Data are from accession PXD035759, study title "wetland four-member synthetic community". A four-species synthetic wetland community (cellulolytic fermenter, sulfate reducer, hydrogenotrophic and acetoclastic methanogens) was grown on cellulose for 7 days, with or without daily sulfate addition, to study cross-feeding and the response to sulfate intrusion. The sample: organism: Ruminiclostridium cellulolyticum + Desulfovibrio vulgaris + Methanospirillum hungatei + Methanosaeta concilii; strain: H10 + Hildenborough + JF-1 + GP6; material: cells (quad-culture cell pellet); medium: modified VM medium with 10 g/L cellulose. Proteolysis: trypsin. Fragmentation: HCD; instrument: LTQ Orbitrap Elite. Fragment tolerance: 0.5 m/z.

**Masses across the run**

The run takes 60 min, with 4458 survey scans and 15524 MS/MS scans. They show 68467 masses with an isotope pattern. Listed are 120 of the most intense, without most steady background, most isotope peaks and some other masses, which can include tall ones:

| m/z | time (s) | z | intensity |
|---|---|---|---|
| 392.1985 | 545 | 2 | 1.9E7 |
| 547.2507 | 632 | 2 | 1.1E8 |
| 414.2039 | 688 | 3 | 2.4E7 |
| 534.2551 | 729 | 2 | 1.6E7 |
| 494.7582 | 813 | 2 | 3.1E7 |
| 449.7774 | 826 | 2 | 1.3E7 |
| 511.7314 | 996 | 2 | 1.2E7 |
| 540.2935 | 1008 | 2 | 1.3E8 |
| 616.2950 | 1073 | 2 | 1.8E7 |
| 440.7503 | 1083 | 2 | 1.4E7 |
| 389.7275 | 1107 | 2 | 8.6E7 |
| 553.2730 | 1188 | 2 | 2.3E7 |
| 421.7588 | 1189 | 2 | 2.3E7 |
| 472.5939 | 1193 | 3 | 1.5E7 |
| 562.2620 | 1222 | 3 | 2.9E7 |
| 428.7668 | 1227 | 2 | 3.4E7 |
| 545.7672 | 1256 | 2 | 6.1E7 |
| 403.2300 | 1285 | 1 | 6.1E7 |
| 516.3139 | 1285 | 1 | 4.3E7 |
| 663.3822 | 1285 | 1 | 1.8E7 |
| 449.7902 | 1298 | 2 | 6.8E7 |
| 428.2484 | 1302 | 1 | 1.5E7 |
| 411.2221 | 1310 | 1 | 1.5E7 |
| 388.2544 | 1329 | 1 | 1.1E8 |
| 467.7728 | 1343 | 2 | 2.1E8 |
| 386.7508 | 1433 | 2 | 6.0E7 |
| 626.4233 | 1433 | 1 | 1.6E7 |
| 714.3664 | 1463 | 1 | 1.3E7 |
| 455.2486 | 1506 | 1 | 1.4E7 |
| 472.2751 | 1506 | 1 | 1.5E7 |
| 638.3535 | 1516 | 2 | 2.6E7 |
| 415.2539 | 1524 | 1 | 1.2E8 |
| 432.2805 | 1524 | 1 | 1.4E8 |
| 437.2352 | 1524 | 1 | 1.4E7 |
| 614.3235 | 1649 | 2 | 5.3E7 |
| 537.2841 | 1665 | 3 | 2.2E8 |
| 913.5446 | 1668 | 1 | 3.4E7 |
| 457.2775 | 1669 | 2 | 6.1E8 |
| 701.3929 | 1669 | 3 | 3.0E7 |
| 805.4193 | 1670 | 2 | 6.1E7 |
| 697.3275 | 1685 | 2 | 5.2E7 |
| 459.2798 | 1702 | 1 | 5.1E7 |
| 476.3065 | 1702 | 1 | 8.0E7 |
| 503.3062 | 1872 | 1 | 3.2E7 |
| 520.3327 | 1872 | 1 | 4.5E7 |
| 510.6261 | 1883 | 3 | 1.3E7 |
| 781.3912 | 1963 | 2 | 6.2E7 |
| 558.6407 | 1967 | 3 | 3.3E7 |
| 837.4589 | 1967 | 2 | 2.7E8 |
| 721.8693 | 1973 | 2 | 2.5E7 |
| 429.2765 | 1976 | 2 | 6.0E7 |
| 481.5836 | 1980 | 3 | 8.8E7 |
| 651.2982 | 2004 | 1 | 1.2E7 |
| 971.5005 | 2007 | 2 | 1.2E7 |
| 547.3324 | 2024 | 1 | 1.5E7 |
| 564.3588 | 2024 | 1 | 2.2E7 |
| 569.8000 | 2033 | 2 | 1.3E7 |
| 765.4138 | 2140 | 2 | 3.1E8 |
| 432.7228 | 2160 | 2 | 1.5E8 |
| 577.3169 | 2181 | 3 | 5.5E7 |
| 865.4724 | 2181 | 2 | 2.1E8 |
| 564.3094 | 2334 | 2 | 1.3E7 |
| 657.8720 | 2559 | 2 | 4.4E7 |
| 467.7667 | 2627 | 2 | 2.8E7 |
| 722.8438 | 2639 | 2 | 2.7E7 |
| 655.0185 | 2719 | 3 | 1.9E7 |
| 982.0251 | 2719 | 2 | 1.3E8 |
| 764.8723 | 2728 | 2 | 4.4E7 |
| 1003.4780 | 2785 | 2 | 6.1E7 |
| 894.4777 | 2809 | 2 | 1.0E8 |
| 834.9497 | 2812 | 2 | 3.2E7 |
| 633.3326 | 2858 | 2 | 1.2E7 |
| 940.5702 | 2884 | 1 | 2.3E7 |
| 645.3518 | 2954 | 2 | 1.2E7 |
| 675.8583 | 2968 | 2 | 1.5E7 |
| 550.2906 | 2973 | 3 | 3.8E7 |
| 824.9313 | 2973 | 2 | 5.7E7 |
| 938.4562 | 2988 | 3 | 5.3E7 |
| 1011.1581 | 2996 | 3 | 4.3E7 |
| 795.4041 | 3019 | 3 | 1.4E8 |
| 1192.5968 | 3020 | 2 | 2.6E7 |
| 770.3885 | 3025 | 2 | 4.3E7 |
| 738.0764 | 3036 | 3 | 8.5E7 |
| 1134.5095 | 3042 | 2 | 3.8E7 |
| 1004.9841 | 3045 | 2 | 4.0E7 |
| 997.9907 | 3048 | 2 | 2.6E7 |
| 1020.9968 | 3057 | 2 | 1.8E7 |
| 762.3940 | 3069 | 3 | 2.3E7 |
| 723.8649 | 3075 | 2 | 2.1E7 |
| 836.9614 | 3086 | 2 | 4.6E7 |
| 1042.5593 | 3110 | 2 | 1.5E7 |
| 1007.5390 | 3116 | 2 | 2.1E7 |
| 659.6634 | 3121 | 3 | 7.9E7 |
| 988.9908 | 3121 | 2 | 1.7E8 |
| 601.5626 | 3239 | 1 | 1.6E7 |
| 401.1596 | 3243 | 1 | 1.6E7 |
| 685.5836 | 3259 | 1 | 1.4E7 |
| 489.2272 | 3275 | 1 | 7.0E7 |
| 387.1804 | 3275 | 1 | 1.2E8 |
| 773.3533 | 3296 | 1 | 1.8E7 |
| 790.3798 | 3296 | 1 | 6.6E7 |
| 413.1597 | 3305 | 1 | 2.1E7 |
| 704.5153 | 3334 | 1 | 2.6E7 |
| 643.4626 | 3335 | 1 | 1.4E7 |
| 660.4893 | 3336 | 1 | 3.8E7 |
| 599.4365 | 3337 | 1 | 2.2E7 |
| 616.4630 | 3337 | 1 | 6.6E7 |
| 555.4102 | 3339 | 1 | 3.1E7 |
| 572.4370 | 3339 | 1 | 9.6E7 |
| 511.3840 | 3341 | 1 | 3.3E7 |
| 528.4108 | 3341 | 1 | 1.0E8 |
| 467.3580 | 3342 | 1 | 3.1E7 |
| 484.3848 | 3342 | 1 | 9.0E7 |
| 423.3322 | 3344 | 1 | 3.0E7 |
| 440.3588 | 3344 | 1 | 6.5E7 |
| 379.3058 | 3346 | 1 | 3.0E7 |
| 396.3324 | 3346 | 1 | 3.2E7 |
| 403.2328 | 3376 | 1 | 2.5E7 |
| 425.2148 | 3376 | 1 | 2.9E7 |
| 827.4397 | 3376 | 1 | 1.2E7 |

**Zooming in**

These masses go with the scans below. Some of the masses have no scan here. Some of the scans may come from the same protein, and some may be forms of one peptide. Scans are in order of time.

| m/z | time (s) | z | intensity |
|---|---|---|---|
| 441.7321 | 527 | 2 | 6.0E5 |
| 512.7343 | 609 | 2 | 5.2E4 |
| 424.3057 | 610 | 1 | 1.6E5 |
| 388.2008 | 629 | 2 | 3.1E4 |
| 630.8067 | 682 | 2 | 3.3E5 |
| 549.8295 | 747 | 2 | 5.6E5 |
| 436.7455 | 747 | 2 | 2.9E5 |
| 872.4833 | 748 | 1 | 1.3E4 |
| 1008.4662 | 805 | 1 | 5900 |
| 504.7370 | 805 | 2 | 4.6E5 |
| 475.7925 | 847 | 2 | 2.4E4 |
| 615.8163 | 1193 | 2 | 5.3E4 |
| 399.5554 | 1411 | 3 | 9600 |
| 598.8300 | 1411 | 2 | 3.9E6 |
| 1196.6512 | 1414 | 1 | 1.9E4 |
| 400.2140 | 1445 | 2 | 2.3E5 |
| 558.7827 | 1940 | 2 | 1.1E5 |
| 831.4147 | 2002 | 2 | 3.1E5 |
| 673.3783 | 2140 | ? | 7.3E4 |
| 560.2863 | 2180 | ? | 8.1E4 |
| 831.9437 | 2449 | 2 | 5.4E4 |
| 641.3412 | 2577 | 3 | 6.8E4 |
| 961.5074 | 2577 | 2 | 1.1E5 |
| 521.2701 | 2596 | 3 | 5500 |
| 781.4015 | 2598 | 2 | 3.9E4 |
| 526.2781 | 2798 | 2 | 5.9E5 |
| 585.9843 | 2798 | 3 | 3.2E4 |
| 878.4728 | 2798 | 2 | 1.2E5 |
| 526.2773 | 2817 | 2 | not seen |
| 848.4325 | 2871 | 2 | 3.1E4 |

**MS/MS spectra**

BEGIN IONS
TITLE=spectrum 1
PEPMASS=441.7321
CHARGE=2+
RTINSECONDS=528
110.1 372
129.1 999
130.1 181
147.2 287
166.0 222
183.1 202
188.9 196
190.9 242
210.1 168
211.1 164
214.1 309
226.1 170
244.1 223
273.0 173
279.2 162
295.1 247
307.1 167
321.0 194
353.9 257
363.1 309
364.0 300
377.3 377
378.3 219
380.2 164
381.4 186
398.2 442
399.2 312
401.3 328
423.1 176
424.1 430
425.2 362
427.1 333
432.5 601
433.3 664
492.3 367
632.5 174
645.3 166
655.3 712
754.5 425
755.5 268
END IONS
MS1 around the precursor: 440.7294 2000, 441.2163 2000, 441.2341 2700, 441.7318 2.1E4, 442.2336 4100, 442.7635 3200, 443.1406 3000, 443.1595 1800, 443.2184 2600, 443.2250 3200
Suggested sequence: KVYETDK [very strong]
Fragment assignments: y_1-H2O = 129.1 | y_1 = 147.2 | b_2-H2O = 210.1 | y_2-H2O = 244.1 | y_3 = 363.1 | precursor-H2O 2+ = 432.5 | y_4 = 492.3 | y_5 = 655.3 | y_6 = 754.5 | y_6 M+1 = 755.5

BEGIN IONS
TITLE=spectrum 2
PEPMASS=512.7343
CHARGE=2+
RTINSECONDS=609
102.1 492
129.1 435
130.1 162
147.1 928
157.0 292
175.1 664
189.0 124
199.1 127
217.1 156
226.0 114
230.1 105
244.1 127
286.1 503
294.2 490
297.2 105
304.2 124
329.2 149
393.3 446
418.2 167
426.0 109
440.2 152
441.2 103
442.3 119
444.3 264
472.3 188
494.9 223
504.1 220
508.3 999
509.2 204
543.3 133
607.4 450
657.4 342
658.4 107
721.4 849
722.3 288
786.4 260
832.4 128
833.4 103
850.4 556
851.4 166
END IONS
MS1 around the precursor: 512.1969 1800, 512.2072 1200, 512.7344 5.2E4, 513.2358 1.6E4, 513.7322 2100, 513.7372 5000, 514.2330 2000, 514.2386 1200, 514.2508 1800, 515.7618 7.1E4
Suggested sequence: SSENVDVM(ox)K [very strong]
Fragment assignments: y_1-H2O = 129.1 | a_2 or y_1 = 147.1 | b_2 = 175.1 | b_3-H2O = 286.1 | y_2 = 294.2 | b_3 or y_5 2+ = 304.2 | y_3 = 393.3 | b_4 = 418.2 | y_7 2+ = 426.0 | precursor-H2O 2+ = 504.1 | y_4 = 508.3 | y_4 M+1 = 509.2 | y_5 = 607.4 | y_6 = 721.4 | y_6 M+1 = 722.3 | y_7-H2O = 832.4 | y_7 = 850.4 | y_7 M+1 = 851.4

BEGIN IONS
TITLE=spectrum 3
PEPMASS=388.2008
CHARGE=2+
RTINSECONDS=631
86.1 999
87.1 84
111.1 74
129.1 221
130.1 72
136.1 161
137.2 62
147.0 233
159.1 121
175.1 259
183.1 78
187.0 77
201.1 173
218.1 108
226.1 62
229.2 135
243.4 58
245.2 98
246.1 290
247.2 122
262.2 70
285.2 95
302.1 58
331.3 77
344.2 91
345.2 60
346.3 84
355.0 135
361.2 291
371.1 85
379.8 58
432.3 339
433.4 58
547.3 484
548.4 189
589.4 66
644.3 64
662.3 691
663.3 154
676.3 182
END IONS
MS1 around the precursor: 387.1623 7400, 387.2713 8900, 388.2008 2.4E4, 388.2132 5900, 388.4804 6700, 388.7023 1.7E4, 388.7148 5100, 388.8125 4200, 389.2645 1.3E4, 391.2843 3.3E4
Suggested sequence: IDDAVSR [very strong]
Fragment assignments: y_1 = 175.1 | a_2 = 201.1 | b_2 = 229.2 | y_2-NH3 = 245.2 | y_2 = 262.2 | b_3 = 344.2 | y_3 = 361.2 | y_4 = 432.3 | y_4 M+1 = 433.4 | y_5 = 547.3 | y_5 M+1 = 548.4 | y_6-H2O = 644.3 | y_6 = 662.3 | y_6 M+1 = 663.3

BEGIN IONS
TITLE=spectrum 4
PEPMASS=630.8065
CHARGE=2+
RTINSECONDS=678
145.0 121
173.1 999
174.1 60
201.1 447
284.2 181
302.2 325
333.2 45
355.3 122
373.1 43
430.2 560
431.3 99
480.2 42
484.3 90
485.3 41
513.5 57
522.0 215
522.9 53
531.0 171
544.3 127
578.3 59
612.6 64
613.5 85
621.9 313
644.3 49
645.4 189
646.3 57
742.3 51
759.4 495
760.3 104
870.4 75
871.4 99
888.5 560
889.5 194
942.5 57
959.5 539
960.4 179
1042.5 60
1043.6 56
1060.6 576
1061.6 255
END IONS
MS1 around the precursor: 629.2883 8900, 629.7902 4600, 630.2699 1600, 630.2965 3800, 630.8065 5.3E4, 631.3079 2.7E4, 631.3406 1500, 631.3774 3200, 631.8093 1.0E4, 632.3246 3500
Suggested sequence: SLTAENTNPGEK [very strong]
Fragment assignments: a_2 = 173.1 | b_2 = 201.1 | b_3-H2O = 284.2 | b_3 = 302.2 | y_3 = 333.2 | b_4-H2O = 355.3 | b_4 = 373.1 | y_4 = 430.2 | y_4 M+1 = 431.3 | y_9 2+ = 480.2 | b_5-H2O = 484.3 | y_10-H2O 2+ = 522.0 | y_10 2+ = 531.0 | y_5 = 544.3 | y_11-H2O 2+ = 578.3 | precursor-H2O 2+ = 621.9 | y_6 = 645.4 | y_6 M+1 = 646.3 | y_7-NH3 = 742.3 | y_7 = 759.4 | y_7 M+1 = 760.3 | y_8-H2O = 870.4 | y_8-NH3 = 871.4 | y_8 = 888.5 | y_8 M+1 = 889.5 | y_9-NH3 = 942.5 | y_9 = 959.5 | y_9 M+1 = 960.4 | y_10-H2O = 1042.5 | y_10 = 1060.6 | y_10 M+1 = 1061.6

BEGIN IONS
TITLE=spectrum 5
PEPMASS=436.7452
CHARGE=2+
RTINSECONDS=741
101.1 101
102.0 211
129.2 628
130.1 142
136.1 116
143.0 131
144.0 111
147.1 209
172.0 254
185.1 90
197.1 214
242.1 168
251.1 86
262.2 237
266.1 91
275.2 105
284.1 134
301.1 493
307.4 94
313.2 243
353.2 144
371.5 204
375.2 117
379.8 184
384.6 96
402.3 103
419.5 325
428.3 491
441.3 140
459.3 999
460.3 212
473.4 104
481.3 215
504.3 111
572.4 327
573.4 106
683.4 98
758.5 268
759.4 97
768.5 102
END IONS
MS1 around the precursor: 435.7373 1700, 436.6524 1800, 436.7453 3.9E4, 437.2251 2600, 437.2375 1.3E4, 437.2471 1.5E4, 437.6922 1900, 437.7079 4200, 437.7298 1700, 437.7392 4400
Suggested sequence: NGEIPSKK [very strong]
Fragment assignments: y_1-H2O = 129.2 | y_1 = 147.1 | b_2 = 172.0 | y_2 = 275.2 | b_3-NH3 = 284.1 | b_3 = 301.1 | y_7 2+ = 379.8 | y_4-H2O = 441.3 | y_4 = 459.3 | y_4 M+1 = 460.3 | y_5 = 572.4 | y_5 M+1 = 573.4 | y_6-H2O = 683.4 | y_7 = 758.5 | y_7 M+1 = 759.4

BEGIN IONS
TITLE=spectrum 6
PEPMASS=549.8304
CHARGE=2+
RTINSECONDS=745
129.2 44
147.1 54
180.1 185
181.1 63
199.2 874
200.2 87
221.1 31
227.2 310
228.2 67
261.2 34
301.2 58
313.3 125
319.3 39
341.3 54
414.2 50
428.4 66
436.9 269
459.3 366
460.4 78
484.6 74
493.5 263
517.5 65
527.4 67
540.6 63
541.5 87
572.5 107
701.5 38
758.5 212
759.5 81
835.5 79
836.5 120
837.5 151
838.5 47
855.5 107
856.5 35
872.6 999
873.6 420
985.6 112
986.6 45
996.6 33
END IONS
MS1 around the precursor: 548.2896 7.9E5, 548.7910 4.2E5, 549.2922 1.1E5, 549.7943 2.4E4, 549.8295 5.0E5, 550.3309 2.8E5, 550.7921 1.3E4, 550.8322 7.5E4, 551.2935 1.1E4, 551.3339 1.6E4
Against scan 5, the neutral mass is about 226.17 Da heavier. The two peak together, so the shorter may have broken off the longer in the ion source. Recurring here: scan 5's y_1, y_4, y_5 and y_7. Moved by the same mass: that scan's b_3 to 527.4 (b_5 here).
Suggested sequence: IINGEIPSKK [very strong]
Fragment assignments: y_1-H2O = 129.2 | y_1 = 147.1 | a_2 = 199.2 | b_2 = 227.2 | a_3 = 313.3 | b_3 = 341.3 | y_8 2+ = 436.9 | y_4 = 459.3 | y_4 M+1 = 460.4 | y_9 2+ = 493.5 | b_5 = 527.4 | y_5 = 572.5 | y_6 = 701.5 | y_7 = 758.5 | y_7 M+1 = 759.5 | y_8-NH3 = 855.5 | y_8-NH3 M+1 = 856.5 | y_8 = 872.6 | y_8 M+1 = 873.6 | y_9 = 985.6 | y_9 M+1 = 986.6

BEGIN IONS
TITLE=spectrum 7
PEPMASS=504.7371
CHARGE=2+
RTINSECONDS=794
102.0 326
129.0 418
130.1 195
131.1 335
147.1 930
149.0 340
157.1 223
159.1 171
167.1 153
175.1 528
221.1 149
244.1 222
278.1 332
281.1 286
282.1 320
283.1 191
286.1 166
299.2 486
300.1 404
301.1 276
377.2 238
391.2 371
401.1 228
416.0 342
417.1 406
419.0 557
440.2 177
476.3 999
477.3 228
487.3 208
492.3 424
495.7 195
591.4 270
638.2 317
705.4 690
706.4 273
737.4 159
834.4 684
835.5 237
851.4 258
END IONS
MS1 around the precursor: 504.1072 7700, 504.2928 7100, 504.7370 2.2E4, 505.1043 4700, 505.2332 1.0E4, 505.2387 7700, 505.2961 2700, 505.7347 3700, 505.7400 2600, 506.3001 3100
Compared with scan 2, this peptide measures about 15.99 Da lighter. Shared peaks include that scan's b_2. Moved by the same mass: that scan's y_2 to 278.1, y_3 to 377.2, y_4 to 492.3, y_5 to 591.4, y_6 to 705.4.
Suggested sequence: SSENVDVMK [very strong]
Fragment assignments: y_1 or a_2 = 147.1 | b_2-H2O = 157.1 | b_2 = 175.1 | y_2 = 278.1 | b_3-H2O = 286.1 | y_3 = 377.2 | b_4-NH3 = 401.1 | y_4 = 492.3 | precursor-H2O 2+ = 495.7 | y_5 = 591.4 | y_6 = 705.4 | y_6 M+1 = 706.4 | y_7 = 834.4 | y_7 M+1 = 835.5

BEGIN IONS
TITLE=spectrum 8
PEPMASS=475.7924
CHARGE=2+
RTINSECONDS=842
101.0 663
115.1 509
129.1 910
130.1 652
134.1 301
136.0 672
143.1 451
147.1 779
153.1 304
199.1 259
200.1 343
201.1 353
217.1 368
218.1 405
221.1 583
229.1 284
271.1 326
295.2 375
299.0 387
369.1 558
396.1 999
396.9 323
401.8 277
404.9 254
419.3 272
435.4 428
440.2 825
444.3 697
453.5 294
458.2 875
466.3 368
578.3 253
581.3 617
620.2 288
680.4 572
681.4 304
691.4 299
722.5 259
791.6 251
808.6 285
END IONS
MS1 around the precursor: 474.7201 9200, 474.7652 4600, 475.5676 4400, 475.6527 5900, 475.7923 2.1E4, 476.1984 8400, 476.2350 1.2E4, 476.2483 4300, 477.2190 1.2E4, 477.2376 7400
Suggested sequence: AAQVHALLK [very strong]
Fragment assignments: a_2 = 115.1 | y_1-H2O = 129.1 | b_2 = 143.1 | y_1 = 147.1 | b_3 = 271.1 | y_7 2+ = 404.9 | y_8 2+ = 440.2 | y_4 = 444.3 | b_6 = 578.3 | y_5 = 581.3 | y_6 = 680.4 | y_6 M+1 = 681.4 | b_7 = 691.4 | y_7 = 808.6

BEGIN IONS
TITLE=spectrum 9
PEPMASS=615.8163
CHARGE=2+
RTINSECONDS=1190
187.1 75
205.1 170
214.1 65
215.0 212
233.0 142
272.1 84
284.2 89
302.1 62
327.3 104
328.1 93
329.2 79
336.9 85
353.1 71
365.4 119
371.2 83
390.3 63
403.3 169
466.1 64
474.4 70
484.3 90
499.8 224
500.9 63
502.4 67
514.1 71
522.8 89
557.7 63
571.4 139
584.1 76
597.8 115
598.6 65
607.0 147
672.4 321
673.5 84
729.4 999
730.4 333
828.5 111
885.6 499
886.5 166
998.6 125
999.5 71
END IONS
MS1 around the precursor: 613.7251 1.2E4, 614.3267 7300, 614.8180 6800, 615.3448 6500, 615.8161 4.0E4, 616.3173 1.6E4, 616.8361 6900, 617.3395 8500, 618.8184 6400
Suggested sequence: MTIGVGPGQTNR [very strong]
Fragment assignments: a_2 = 205.1 | b_2-H2O = 215.0 | b_2 = 233.0 | y_2-NH3 = 272.1 | y_6 2+ = 336.9 | y_7 2+ = 365.4 | y_3 = 390.3 | b_4 = 403.3 | a_5 = 474.4 | b_5-H2O = 484.3 | y_10 2+ = 499.8 | b_5 = 502.4 | precursor-H2O 2+ = 607.0 | y_6 = 672.4 | y_6 M+1 = 673.5 | y_7 = 729.4 | y_7 M+1 = 730.4 | y_8 = 828.5 | y_9 = 885.6 | y_9 M+1 = 886.5 | y_10 = 998.6 | y_10 M+1 = 999.5

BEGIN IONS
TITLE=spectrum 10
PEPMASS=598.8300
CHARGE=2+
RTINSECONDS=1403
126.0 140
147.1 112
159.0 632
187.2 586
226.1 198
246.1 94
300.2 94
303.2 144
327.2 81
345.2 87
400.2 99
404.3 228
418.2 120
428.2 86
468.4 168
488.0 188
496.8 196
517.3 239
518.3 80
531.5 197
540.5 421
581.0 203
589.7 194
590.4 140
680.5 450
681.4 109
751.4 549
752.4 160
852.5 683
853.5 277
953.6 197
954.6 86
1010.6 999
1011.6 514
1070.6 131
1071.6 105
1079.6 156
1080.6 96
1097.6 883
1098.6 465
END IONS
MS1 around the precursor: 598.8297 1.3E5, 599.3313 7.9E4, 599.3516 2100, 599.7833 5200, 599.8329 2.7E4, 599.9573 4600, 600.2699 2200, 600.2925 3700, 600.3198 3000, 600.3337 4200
Suggested sequence: VSGTTAYLTGVK [very strong]
Fragment assignments: y_1 = 147.1 | a_2 = 159.0 | b_2 = 187.2 | b_3-H2O = 226.1 | y_2 = 246.1 | y_3 = 303.2 | b_4-H2O = 327.2 | b_4 = 345.2 | y_4 = 404.3 | b_5-H2O = 428.2 | y_9-H2O 2+ = 468.4 | y_10-H2O 2+ = 496.8 | y_5 or b_6 = 517.3 | y_11-H2O 2+ = 540.5 | precursor-H2O 2+ = 589.7 | y_6 = 680.5 | y_6 M+1 = 681.4 | y_7 = 751.4 | y_7 M+1 = 752.4 | y_8 = 852.5 | y_8 M+1 = 853.5 | y_9 = 953.6 | y_9 M+1 = 954.6 | y_10 = 1010.6 | y_10 M+1 = 1011.6 | y_11-H2O = 1079.6 | y_11 = 1097.6 | y_11 M+1 = 1098.6

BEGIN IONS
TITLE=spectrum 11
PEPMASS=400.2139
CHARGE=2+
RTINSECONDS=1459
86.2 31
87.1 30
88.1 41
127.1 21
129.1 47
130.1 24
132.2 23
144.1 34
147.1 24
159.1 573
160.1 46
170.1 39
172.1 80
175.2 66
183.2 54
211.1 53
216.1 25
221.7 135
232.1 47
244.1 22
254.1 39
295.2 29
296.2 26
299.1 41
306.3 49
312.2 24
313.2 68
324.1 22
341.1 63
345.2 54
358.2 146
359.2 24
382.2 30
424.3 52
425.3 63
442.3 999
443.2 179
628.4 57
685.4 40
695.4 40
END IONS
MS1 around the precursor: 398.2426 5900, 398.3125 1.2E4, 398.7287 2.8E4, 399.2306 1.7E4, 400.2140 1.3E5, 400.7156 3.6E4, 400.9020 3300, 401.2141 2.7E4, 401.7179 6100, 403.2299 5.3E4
Suggested sequence: NGWPLGR [very strong]
Fragment assignments: immonium L/I = 86.2 | a_2 = 144.1 | immonium W = 159.1 | b_2 = 172.1 | y_1 = 175.2 | y_4 2+ = 221.7 | y_2 = 232.1 | b_3-NH3 = 341.1 | y_3 = 345.2 | b_3 = 358.2 | b_3 M+1 = 359.2 | y_4-H2O = 424.3 | y_4-NH3 = 425.3 | y_4 = 442.3 | y_4 M+1 = 443.2 | y_5 = 628.4 | y_6 = 685.4

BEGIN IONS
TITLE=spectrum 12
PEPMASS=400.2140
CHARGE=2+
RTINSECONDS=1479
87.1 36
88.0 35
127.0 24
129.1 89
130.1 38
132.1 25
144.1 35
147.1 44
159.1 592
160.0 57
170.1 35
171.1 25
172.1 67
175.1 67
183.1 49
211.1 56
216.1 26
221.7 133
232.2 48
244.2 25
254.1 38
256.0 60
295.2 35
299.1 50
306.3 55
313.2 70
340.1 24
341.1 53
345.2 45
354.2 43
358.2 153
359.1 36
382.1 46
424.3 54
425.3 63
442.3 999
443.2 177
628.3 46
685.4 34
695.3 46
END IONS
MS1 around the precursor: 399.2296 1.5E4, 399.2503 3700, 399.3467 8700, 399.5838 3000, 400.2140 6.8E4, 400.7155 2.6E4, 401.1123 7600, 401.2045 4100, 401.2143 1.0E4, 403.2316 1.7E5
The same precursor as scan 11 and at about the same time. Shared peaks include scan 11's b_3, y_1, y_2, y_3, y_4, y_4 2+, y_5 and y_6.
Suggested sequence: NGWPLGR [very strong]
Fragment assignments: a_1 = 87.1 | a_2 = 144.1 | immonium W = 159.1 | b_2 = 172.1 | y_1 = 175.1 | y_4 2+ = 221.7 | y_2 = 232.2 | b_3-H2O = 340.1 | b_3-NH3 = 341.1 | y_3 = 345.2 | b_3 = 358.2 | b_3 M+1 = 359.1 | y_4-H2O = 424.3 | y_4-NH3 = 425.3 | y_4 = 442.3 | y_4 M+1 = 443.2 | y_5 = 628.3 | y_6 = 685.4

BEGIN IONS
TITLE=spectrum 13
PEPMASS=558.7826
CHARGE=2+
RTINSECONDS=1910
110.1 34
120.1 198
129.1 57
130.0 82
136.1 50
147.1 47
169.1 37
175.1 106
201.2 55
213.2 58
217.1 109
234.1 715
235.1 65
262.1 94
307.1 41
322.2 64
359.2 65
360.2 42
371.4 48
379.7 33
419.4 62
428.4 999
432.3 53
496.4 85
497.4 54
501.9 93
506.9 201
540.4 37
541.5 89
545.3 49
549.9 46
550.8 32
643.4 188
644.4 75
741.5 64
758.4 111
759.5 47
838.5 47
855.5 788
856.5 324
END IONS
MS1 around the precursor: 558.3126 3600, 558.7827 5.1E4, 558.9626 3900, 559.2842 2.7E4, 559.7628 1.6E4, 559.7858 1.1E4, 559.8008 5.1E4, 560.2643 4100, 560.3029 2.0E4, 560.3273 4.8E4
Suggested sequence: NFPDFHAIR [very strong]
Fragment assignments: immonium H = 110.1 | immonium F = 120.1 | y_1 = 175.1 | a_2 = 234.1 | b_2 = 262.1 | y_5 2+ = 322.2 | y_7 2+ = 428.4 | y_4 = 496.4 | y_8 2+ = 501.9 | precursor-H2O 2+ = 549.9 | y_5 = 643.4 | y_5 M+1 = 644.4 | y_6 = 758.4 | y_6 M+1 = 759.5 | y_7-NH3 = 838.5 | y_7 = 855.5 | y_7 M+1 = 856.5

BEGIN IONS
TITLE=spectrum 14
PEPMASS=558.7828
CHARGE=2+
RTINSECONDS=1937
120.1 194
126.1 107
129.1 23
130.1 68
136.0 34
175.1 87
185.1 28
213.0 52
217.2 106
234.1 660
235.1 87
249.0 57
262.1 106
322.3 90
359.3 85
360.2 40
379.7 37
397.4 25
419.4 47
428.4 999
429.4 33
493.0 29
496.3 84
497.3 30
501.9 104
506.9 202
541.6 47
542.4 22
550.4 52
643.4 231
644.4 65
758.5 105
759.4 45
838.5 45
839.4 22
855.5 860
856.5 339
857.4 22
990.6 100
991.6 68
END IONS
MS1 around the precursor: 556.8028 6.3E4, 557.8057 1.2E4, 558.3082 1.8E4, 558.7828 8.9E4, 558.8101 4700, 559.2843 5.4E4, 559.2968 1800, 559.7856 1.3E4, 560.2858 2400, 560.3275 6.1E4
The same precursor as scan 13 and at about the same time. Recurring here: that scan's y_1, y_4, y_5, y_5 2+, y_6, y_7, y_7 2+ and y_8 2+.
Suggested sequence: NFPDFHAIR [very strong]
Fragment assignments: immonium F = 120.1 | y_1 = 175.1 | a_2 = 234.1 | b_2 = 262.1 | y_5 2+ = 322.3 | b_3 or y_3 = 359.3 | y_7-H2O 2+ = 419.4 | y_7 2+ = 428.4 | y_4 = 496.3 | y_4 M+1 = 497.3 | y_8 2+ = 501.9 | y_5 = 643.4 | y_5 M+1 = 644.4 | y_6 = 758.5 | y_6 M+1 = 759.4 | y_7-NH3 = 838.5 | y_7-NH3 M+1 = 839.4 | y_7 = 855.5 | y_7 M+1 = 856.5

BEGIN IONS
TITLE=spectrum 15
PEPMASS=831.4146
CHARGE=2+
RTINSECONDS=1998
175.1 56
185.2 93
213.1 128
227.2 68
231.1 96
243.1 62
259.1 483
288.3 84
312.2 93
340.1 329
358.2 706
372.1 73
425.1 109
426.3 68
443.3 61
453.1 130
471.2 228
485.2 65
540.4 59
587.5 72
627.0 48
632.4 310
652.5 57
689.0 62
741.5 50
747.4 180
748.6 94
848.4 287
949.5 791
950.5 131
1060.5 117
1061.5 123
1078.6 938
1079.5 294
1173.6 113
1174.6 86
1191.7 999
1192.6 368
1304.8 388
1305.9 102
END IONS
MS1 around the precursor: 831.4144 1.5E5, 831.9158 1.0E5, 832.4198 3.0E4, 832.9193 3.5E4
Suggested sequence: EEVILETTDNTELR [very strong]
Fragment assignments: y_1 = 175.1 | a_2 = 231.1 | b_2 = 259.1 | y_2 = 288.3 | b_3-H2O = 340.1 | b_3 = 358.2 | y_7 2+ = 425.1 | a_4 = 443.3 | b_4 = 471.2 | y_10-H2O 2+ = 587.5 | y_5 = 632.4 | y_6 = 747.4 | y_6 M+1 = 748.6 | y_7 = 848.4 | y_8 = 949.5 | y_8 M+1 = 950.5 | y_9-H2O = 1060.5 | y_9-NH3 = 1061.5 | y_9 = 1078.6 | y_9 M+1 = 1079.5 | y_10-H2O = 1173.6 | y_10 = 1191.7 | y_10 M+1 = 1192.6 | y_11 = 1304.8 | y_11 M+1 = 1305.9

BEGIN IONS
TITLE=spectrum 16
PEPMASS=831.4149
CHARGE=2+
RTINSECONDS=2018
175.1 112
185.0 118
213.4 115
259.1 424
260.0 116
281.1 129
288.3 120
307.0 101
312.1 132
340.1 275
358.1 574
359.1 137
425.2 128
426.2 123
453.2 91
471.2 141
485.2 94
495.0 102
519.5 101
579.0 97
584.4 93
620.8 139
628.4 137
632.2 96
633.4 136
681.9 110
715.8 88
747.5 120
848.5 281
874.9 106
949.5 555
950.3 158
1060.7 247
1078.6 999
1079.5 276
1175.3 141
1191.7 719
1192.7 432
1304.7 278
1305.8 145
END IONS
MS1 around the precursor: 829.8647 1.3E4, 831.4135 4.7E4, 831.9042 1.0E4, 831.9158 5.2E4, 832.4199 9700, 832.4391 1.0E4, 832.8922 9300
The same precursor as scan 15 and at about the same time. Recurring here: that scan's y_1, y_2, y_6, y_7, y_8, y_9, y_10 and y_11.
Suggested sequence: EEVILETTDNTELR [very strong]
Fragment assignments: y_1 = 175.1 | b_2 = 259.1 | y_2 = 288.3 | b_3-H2O = 340.1 | b_3 = 358.1 | b_3 M+1 = 359.1 | b_4-H2O = 453.2 | b_4 = 471.2 | b_5 = 584.4 | y_6 = 747.5 | y_7 = 848.5 | y_8 = 949.5 | y_8 M+1 = 950.3 | y_9 = 1078.6 | y_9 M+1 = 1079.5 | y_10 = 1191.7 | y_10 M+1 = 1192.7 | y_11 = 1304.7 | y_11 M+1 = 1305.8

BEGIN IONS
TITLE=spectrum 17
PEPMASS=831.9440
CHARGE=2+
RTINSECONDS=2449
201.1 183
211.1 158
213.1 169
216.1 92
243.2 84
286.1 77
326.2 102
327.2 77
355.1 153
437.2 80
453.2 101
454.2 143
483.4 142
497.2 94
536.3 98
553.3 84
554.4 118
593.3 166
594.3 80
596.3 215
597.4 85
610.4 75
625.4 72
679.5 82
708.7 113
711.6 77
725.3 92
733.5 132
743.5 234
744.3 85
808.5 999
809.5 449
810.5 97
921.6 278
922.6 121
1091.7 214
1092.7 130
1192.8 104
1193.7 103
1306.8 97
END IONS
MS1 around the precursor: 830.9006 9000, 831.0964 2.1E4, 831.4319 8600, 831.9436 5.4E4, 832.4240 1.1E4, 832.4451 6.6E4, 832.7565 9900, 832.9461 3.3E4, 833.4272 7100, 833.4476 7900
Suggested sequence: EVGANTGLLPSAVQLHG [very strong]
Fragment assignments: a_2 = 201.1 | b_2-H2O = 211.1 | y_2 = 213.1 | b_3 = 286.1 | y_3 = 326.2 | y_4-NH3 = 437.2 | b_5-H2O = 453.2 | b_5-NH3 or y_4 = 454.2 | y_5-NH3 = 536.3 | y_5 = 553.3 | b_6-H2O = 554.4 | y_7 = 711.6 | b_8-NH3 = 725.3 | y_8 = 808.5 | y_8 M+1 = 809.5 | y_9 = 921.6 | y_9 M+1 = 922.6 | y_11 = 1091.7 | y_11 M+1 = 1092.7 | y_12 = 1192.8 | y_13 = 1306.8

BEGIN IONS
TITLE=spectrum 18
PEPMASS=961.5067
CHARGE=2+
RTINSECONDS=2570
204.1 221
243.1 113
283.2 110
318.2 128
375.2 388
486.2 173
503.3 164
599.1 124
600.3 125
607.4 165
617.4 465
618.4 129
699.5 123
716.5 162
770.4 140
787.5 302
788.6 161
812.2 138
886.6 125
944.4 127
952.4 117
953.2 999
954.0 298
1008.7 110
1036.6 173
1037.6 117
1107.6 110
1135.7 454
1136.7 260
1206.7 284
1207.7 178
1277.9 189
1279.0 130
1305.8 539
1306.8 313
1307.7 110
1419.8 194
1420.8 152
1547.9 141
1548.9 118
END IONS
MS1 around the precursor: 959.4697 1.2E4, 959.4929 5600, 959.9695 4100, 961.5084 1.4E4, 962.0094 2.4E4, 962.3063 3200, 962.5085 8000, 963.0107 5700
Suggested sequence: (pyro)-QLEQLDRGIVAVNQGNGK [strong]
Fragment assignments: y_2 = 204.1 | y_3 = 318.2 | y_4 = 375.2 | y_5-NH3 = 486.2 | y_5 = 503.3 | y_6-NH3 = 600.3 | y_6 = 617.4 | y_6 M+1 = 618.4 | y_7 = 716.5 | y_8-NH3 = 770.4 | y_8 = 787.5 | y_8 M+1 = 788.6 | y_9 = 886.6 | precursor-H2O 2+ = 952.4 | b_9 = 1036.6 | b_9 M+1 = 1037.6 | b_10 = 1135.7 | b_10 M+1 = 1136.7 | b_11 = 1206.7 | b_11 M+1 = 1207.7 | b_12 = 1305.8 | b_12 M+1 = 1306.8 | b_13 = 1419.8 | b_13 M+1 = 1420.8 | b_14 = 1547.9 | b_14 M+1 = 1548.9

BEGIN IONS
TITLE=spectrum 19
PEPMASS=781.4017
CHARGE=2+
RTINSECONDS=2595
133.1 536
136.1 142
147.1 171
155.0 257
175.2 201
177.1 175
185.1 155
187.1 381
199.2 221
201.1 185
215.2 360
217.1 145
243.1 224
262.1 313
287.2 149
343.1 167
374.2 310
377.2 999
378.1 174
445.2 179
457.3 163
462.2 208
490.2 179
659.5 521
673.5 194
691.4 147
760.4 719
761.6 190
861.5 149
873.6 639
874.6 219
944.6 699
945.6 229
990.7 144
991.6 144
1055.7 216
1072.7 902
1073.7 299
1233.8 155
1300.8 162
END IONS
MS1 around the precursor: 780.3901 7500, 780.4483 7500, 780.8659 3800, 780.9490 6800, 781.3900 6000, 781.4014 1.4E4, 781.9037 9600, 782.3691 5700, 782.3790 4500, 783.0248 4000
Suggested sequence: FNDIQALTGLDQAR [very strong]
Fragment assignments: y_1 = 175.2 | b_2 = 262.1 | y_3 = 374.2 | b_3 = 377.2 | b_3 M+1 = 378.1 | a_4 = 462.2 | b_4 = 490.2 | y_6 = 659.5 | y_7 = 760.4 | y_7 M+1 = 761.6 | y_8 = 873.6 | y_8 M+1 = 874.6 | y_9 = 944.6 | y_9 M+1 = 945.6 | b_10-H2O or y_10-NH3 = 1055.7 | y_10 = 1072.7 | b_10 = 1073.7 | y_12 = 1300.8

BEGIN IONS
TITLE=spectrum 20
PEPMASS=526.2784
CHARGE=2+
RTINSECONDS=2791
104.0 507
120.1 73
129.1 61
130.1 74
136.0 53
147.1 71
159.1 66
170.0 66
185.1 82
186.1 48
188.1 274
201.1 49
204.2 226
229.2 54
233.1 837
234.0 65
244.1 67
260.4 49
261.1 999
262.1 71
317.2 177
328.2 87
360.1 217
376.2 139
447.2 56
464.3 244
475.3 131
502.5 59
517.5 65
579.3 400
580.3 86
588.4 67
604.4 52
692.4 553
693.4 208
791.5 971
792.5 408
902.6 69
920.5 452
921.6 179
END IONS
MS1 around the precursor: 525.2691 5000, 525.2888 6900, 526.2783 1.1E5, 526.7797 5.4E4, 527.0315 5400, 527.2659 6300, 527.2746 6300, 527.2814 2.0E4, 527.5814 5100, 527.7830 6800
Suggested sequence: MEVIDFLGK [very strong]
Fragment assignments: immonium F = 120.1 | y_1-H2O = 129.1 | y_1-NH3 = 130.1 | y_1 = 147.1 | y_2 = 204.2 | a_2 = 233.1 | b_2-NH3 = 244.1 | b_2 = 261.1 | y_3 = 317.2 | b_3 = 360.1 | y_4-NH3 = 447.2 | y_4 = 464.3 | precursor-H2O 2+ = 517.5 | y_5 = 579.3 | y_5 M+1 = 580.3 | b_5 = 588.4 | y_6 = 692.4 | y_6 M+1 = 693.4 | y_7 = 791.5 | y_7 M+1 = 792.5 | y_8-H2O = 902.6 | y_8 = 920.5 | y_8 M+1 = 921.6

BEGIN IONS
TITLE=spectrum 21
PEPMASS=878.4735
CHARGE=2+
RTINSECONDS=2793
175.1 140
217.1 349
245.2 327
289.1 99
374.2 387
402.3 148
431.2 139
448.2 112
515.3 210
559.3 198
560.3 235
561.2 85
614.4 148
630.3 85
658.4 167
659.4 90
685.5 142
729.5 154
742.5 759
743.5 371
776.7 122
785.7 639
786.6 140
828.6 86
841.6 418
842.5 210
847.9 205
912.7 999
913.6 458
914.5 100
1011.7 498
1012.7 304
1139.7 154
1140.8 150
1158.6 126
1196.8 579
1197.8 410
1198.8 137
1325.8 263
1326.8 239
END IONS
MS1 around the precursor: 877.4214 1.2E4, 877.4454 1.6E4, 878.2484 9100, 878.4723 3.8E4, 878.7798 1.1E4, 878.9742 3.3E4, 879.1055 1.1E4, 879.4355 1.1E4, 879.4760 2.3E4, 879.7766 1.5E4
Suggested sequence: GEPFEGQVAVGAVILNR [very strong]
Fragment assignments: y_1 = 175.1 | y_2 = 289.1 | y_3 = 402.3 | b_4 = 431.2 | y_4 = 515.3 | b_5 = 560.3 | b_5 M+1 = 561.2 | y_5 = 614.4 | y_6 = 685.5 | y_7 = 742.5 | y_7 M+1 = 743.5 | y_15-H2O 2+ = 776.7 | y_15 2+ = 785.7 | y_8 = 841.6 | y_8 M+1 = 842.5 | y_9 = 912.7 | y_9 M+1 = 913.6 | y_10 = 1011.7 | y_10 M+1 = 1012.7 | y_11 = 1139.7 | y_12 = 1196.8 | y_12 M+1 = 1197.8 | y_13 = 1325.8 | y_13 M+1 = 1326.8

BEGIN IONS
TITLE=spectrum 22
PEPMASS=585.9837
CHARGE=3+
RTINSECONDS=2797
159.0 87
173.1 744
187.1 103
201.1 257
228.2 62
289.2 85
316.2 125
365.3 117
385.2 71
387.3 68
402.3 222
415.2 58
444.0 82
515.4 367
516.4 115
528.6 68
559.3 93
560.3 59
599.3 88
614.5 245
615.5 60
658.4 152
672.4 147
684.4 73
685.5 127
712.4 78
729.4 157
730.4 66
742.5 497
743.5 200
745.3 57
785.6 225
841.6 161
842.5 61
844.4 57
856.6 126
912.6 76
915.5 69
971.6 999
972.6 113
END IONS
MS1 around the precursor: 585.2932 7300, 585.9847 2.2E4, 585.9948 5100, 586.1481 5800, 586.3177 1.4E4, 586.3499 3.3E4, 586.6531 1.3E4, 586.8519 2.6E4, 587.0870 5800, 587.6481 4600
The same neutral mass as scan 21, at another charge and at about the same time. The peaks in common include that scan's y_3, y_4, y_5, y_6, y_7, y_8, y_9 and y_15 2+.
Suggested sequence: GEPFEGQVAVGAVILNR [very strong]
Fragment assignments: a_2 = 159.0 | b_2 = 187.1 | y_2 = 289.2 | y_3-NH3 = 385.2 | y_3 = 402.3 | y_4 = 515.4 | y_4 M+1 = 516.4 | b_5 = 560.3 | b_6-H2O or y_12 2+ = 599.3 | y_5 = 614.5 | y_5 M+1 = 615.5 | y_6 = 685.5 | y_7 = 742.5 | y_7 M+1 = 743.5 | b_7 = 745.3 | y_15 2+ = 785.6 | y_8 = 841.6 | y_8 M+1 = 842.5 | b_8 = 844.4 | y_9 = 912.6 | b_9 = 915.5

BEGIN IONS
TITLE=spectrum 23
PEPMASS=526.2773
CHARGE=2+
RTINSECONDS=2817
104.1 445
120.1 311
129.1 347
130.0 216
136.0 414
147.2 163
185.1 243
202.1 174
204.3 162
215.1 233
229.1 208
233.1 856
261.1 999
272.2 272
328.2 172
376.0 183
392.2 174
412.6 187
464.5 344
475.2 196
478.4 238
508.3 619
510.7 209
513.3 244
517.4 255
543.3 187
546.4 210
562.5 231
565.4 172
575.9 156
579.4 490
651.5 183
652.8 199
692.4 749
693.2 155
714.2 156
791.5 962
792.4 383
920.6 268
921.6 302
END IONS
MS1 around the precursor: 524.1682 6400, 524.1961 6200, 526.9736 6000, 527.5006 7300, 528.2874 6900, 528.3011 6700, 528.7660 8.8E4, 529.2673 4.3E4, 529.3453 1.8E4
The same precursor as scan 20 and at about the same time. Shared peaks include that scan's b_2, y_1, y_2, y_4, y_5, y_6, y_7 and y_8.
Suggested sequence: MEVIDFLGK [very strong]
Fragment assignments: immonium F = 120.1 | y_1-H2O = 129.1 | y_1 = 147.2 | y_2 = 204.3 | a_2 = 233.1 | b_2 = 261.1 | y_4 = 464.5 | precursor-H2O 2+ = 517.4 | y_5 = 579.4 | y_6 = 692.4 | y_6 M+1 = 693.2 | y_7 = 791.5 | y_7 M+1 = 792.4 | y_8 = 920.6

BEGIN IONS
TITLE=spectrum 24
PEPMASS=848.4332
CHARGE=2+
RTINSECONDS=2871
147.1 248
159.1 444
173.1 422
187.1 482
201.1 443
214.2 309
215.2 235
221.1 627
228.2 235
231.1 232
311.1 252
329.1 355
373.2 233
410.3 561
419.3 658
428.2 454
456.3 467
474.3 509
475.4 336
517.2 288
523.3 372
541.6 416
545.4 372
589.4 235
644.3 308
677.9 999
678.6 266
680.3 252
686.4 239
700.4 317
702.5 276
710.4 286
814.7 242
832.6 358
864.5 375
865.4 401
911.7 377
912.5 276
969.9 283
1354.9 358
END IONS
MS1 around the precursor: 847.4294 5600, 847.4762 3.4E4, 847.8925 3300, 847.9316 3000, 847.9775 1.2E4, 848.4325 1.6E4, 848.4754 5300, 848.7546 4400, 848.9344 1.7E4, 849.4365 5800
Suggested sequence: TVAGVIYQPGAFTAVSD [strong]
Fragment assignments: a_2 = 173.1 | b_2 = 201.1 | y_2 = 221.1 | b_4-H2O = 311.1 | b_4 = 329.1 | y_4-H2O = 373.2 | b_5-H2O = 410.3 | b_5 = 428.2 | b_6-H2O = 523.3 | b_6 = 541.6 | b_7-H2O = 686.4 | y_7 = 710.4 | b_8-H2O = 814.7 | b_8 = 832.6 | y_9 = 864.5

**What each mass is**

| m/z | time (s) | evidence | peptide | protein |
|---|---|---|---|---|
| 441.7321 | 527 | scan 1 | KVYETDK | Histidine triad (HIT) protein (B8I407) |
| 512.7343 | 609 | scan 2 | SSENVDVM(ox)K | Histidine triad (HIT) protein (B8I407) |
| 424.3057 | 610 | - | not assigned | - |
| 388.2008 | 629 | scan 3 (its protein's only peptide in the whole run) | IDDAVSR | beta-glucosidase (B8I1R3) (rests on one peptide) |
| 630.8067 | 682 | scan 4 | SLTAENTNPGEK | ATPase associated with various cellular activities AAA_3 (B8I6A1) |
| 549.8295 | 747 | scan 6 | IINGEIPSKK | Histidine triad (HIT) protein (B8I407) |
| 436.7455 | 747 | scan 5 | NGEIPSKK | Histidine triad (HIT) protein (B8I407) |
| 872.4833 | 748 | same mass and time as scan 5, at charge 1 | NGEIPSKK | Histidine triad (HIT) protein (B8I407) |
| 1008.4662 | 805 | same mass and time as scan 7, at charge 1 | SSENVDVMK | Histidine triad (HIT) protein (B8I407) |
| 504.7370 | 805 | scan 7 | SSENVDVMK | Histidine triad (HIT) protein (B8I407) |
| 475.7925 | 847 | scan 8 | AAQVHALLK | ATPase associated with various cellular activities AAA_3 (B8I6A1) |
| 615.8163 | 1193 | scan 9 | MTIGVGPGQTNR | purH |
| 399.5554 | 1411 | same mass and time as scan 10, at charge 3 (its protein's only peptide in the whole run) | VSGTTAYLTGVK | Ig domain protein group 2 domain protein (B8I5F6) (rests on one peptide) |
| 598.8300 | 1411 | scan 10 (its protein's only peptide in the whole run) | VSGTTAYLTGVK | Ig domain protein group 2 domain protein (B8I5F6) (rests on one peptide) |
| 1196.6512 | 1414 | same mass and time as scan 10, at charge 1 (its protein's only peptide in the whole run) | VSGTTAYLTGVK | Ig domain protein group 2 domain protein (B8I5F6) (rests on one peptide) |
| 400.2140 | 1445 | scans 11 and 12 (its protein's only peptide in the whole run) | NGWPLGR | Baseplate protein J-like domain-containing protein (B8I239) (rests on one peptide) |
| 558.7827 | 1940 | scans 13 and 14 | NFPDFHAIR | cellulase (B8I5Y4) |
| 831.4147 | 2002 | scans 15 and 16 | EEVILETTDNTELR | cellulase (B8I5Y4) |
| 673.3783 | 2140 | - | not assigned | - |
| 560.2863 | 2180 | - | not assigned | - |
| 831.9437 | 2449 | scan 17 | EVGANTGLLPSAVQLHG | purH |
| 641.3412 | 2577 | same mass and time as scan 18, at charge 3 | (pyro)-QLEQLDRGIVAVNQGNGK | cellulase (B8I5Y4) |
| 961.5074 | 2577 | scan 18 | (pyro)-QLEQLDRGIVAVNQGNGK | cellulase (B8I5Y4) |
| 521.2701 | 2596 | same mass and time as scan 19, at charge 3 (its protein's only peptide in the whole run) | FNDIQALTGLDQAR | Uncharacterized protein (Q72AW0) (rests on one peptide) |
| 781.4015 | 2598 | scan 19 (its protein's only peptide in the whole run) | FNDIQALTGLDQAR | Uncharacterized protein (Q72AW0) (rests on one peptide) |
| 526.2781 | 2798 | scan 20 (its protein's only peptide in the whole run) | MEVIDFLGK | GPW/gp25 family protein (B8I237) (rests on one peptide) |
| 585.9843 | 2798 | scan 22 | GEPFEGQVAVGAVILNR | Spore cortex-lytic enzyme (B8I3U6) |
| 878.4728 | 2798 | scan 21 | GEPFEGQVAVGAVILNR | Spore cortex-lytic enzyme (B8I3U6) |
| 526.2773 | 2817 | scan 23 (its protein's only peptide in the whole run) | MEVIDFLGK | GPW/gp25 family protein (B8I237) (rests on one peptide) |
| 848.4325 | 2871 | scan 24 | TVAGVIYQPGAFTAVSD | Spore cortex-lytic enzyme (B8I3U6) |

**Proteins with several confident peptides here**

- Scans 1, 2, 5, 6 and 7: 4 peptides of Histidine triad (HIT) protein (Ccel_2095, B8I407). These scans cover residues 9-24 and 54-62 of its 114 residues.
- Scans 4 and 8: 2 peptides of ATPase associated with various cellular activities AAA_3 (Ccel_2538, B8I6A1). These scans cover residues 255-263 and 289-300 of its 314 residues.
- Scans 9 and 17: 2 peptides of Bifunctional purine biosynthesis protein PurH (purH, B8I490). These scans cover residues 228-244 and 427-438 of its 514 residues.
- Scans 13, 14, 15, 16 and 18: 3 peptides of cellulase (Ccel_0417, B8I5Y4). These scans cover residues 40-57, 361-369 and 562-575 of its 848 residues.
- Scans 21, 22 and 24: 2 peptides of Spore cortex-lytic enzyme (Ccel_0035, B8I3U6). These scans cover residues 130-146 and 155-171 of its 231 residues.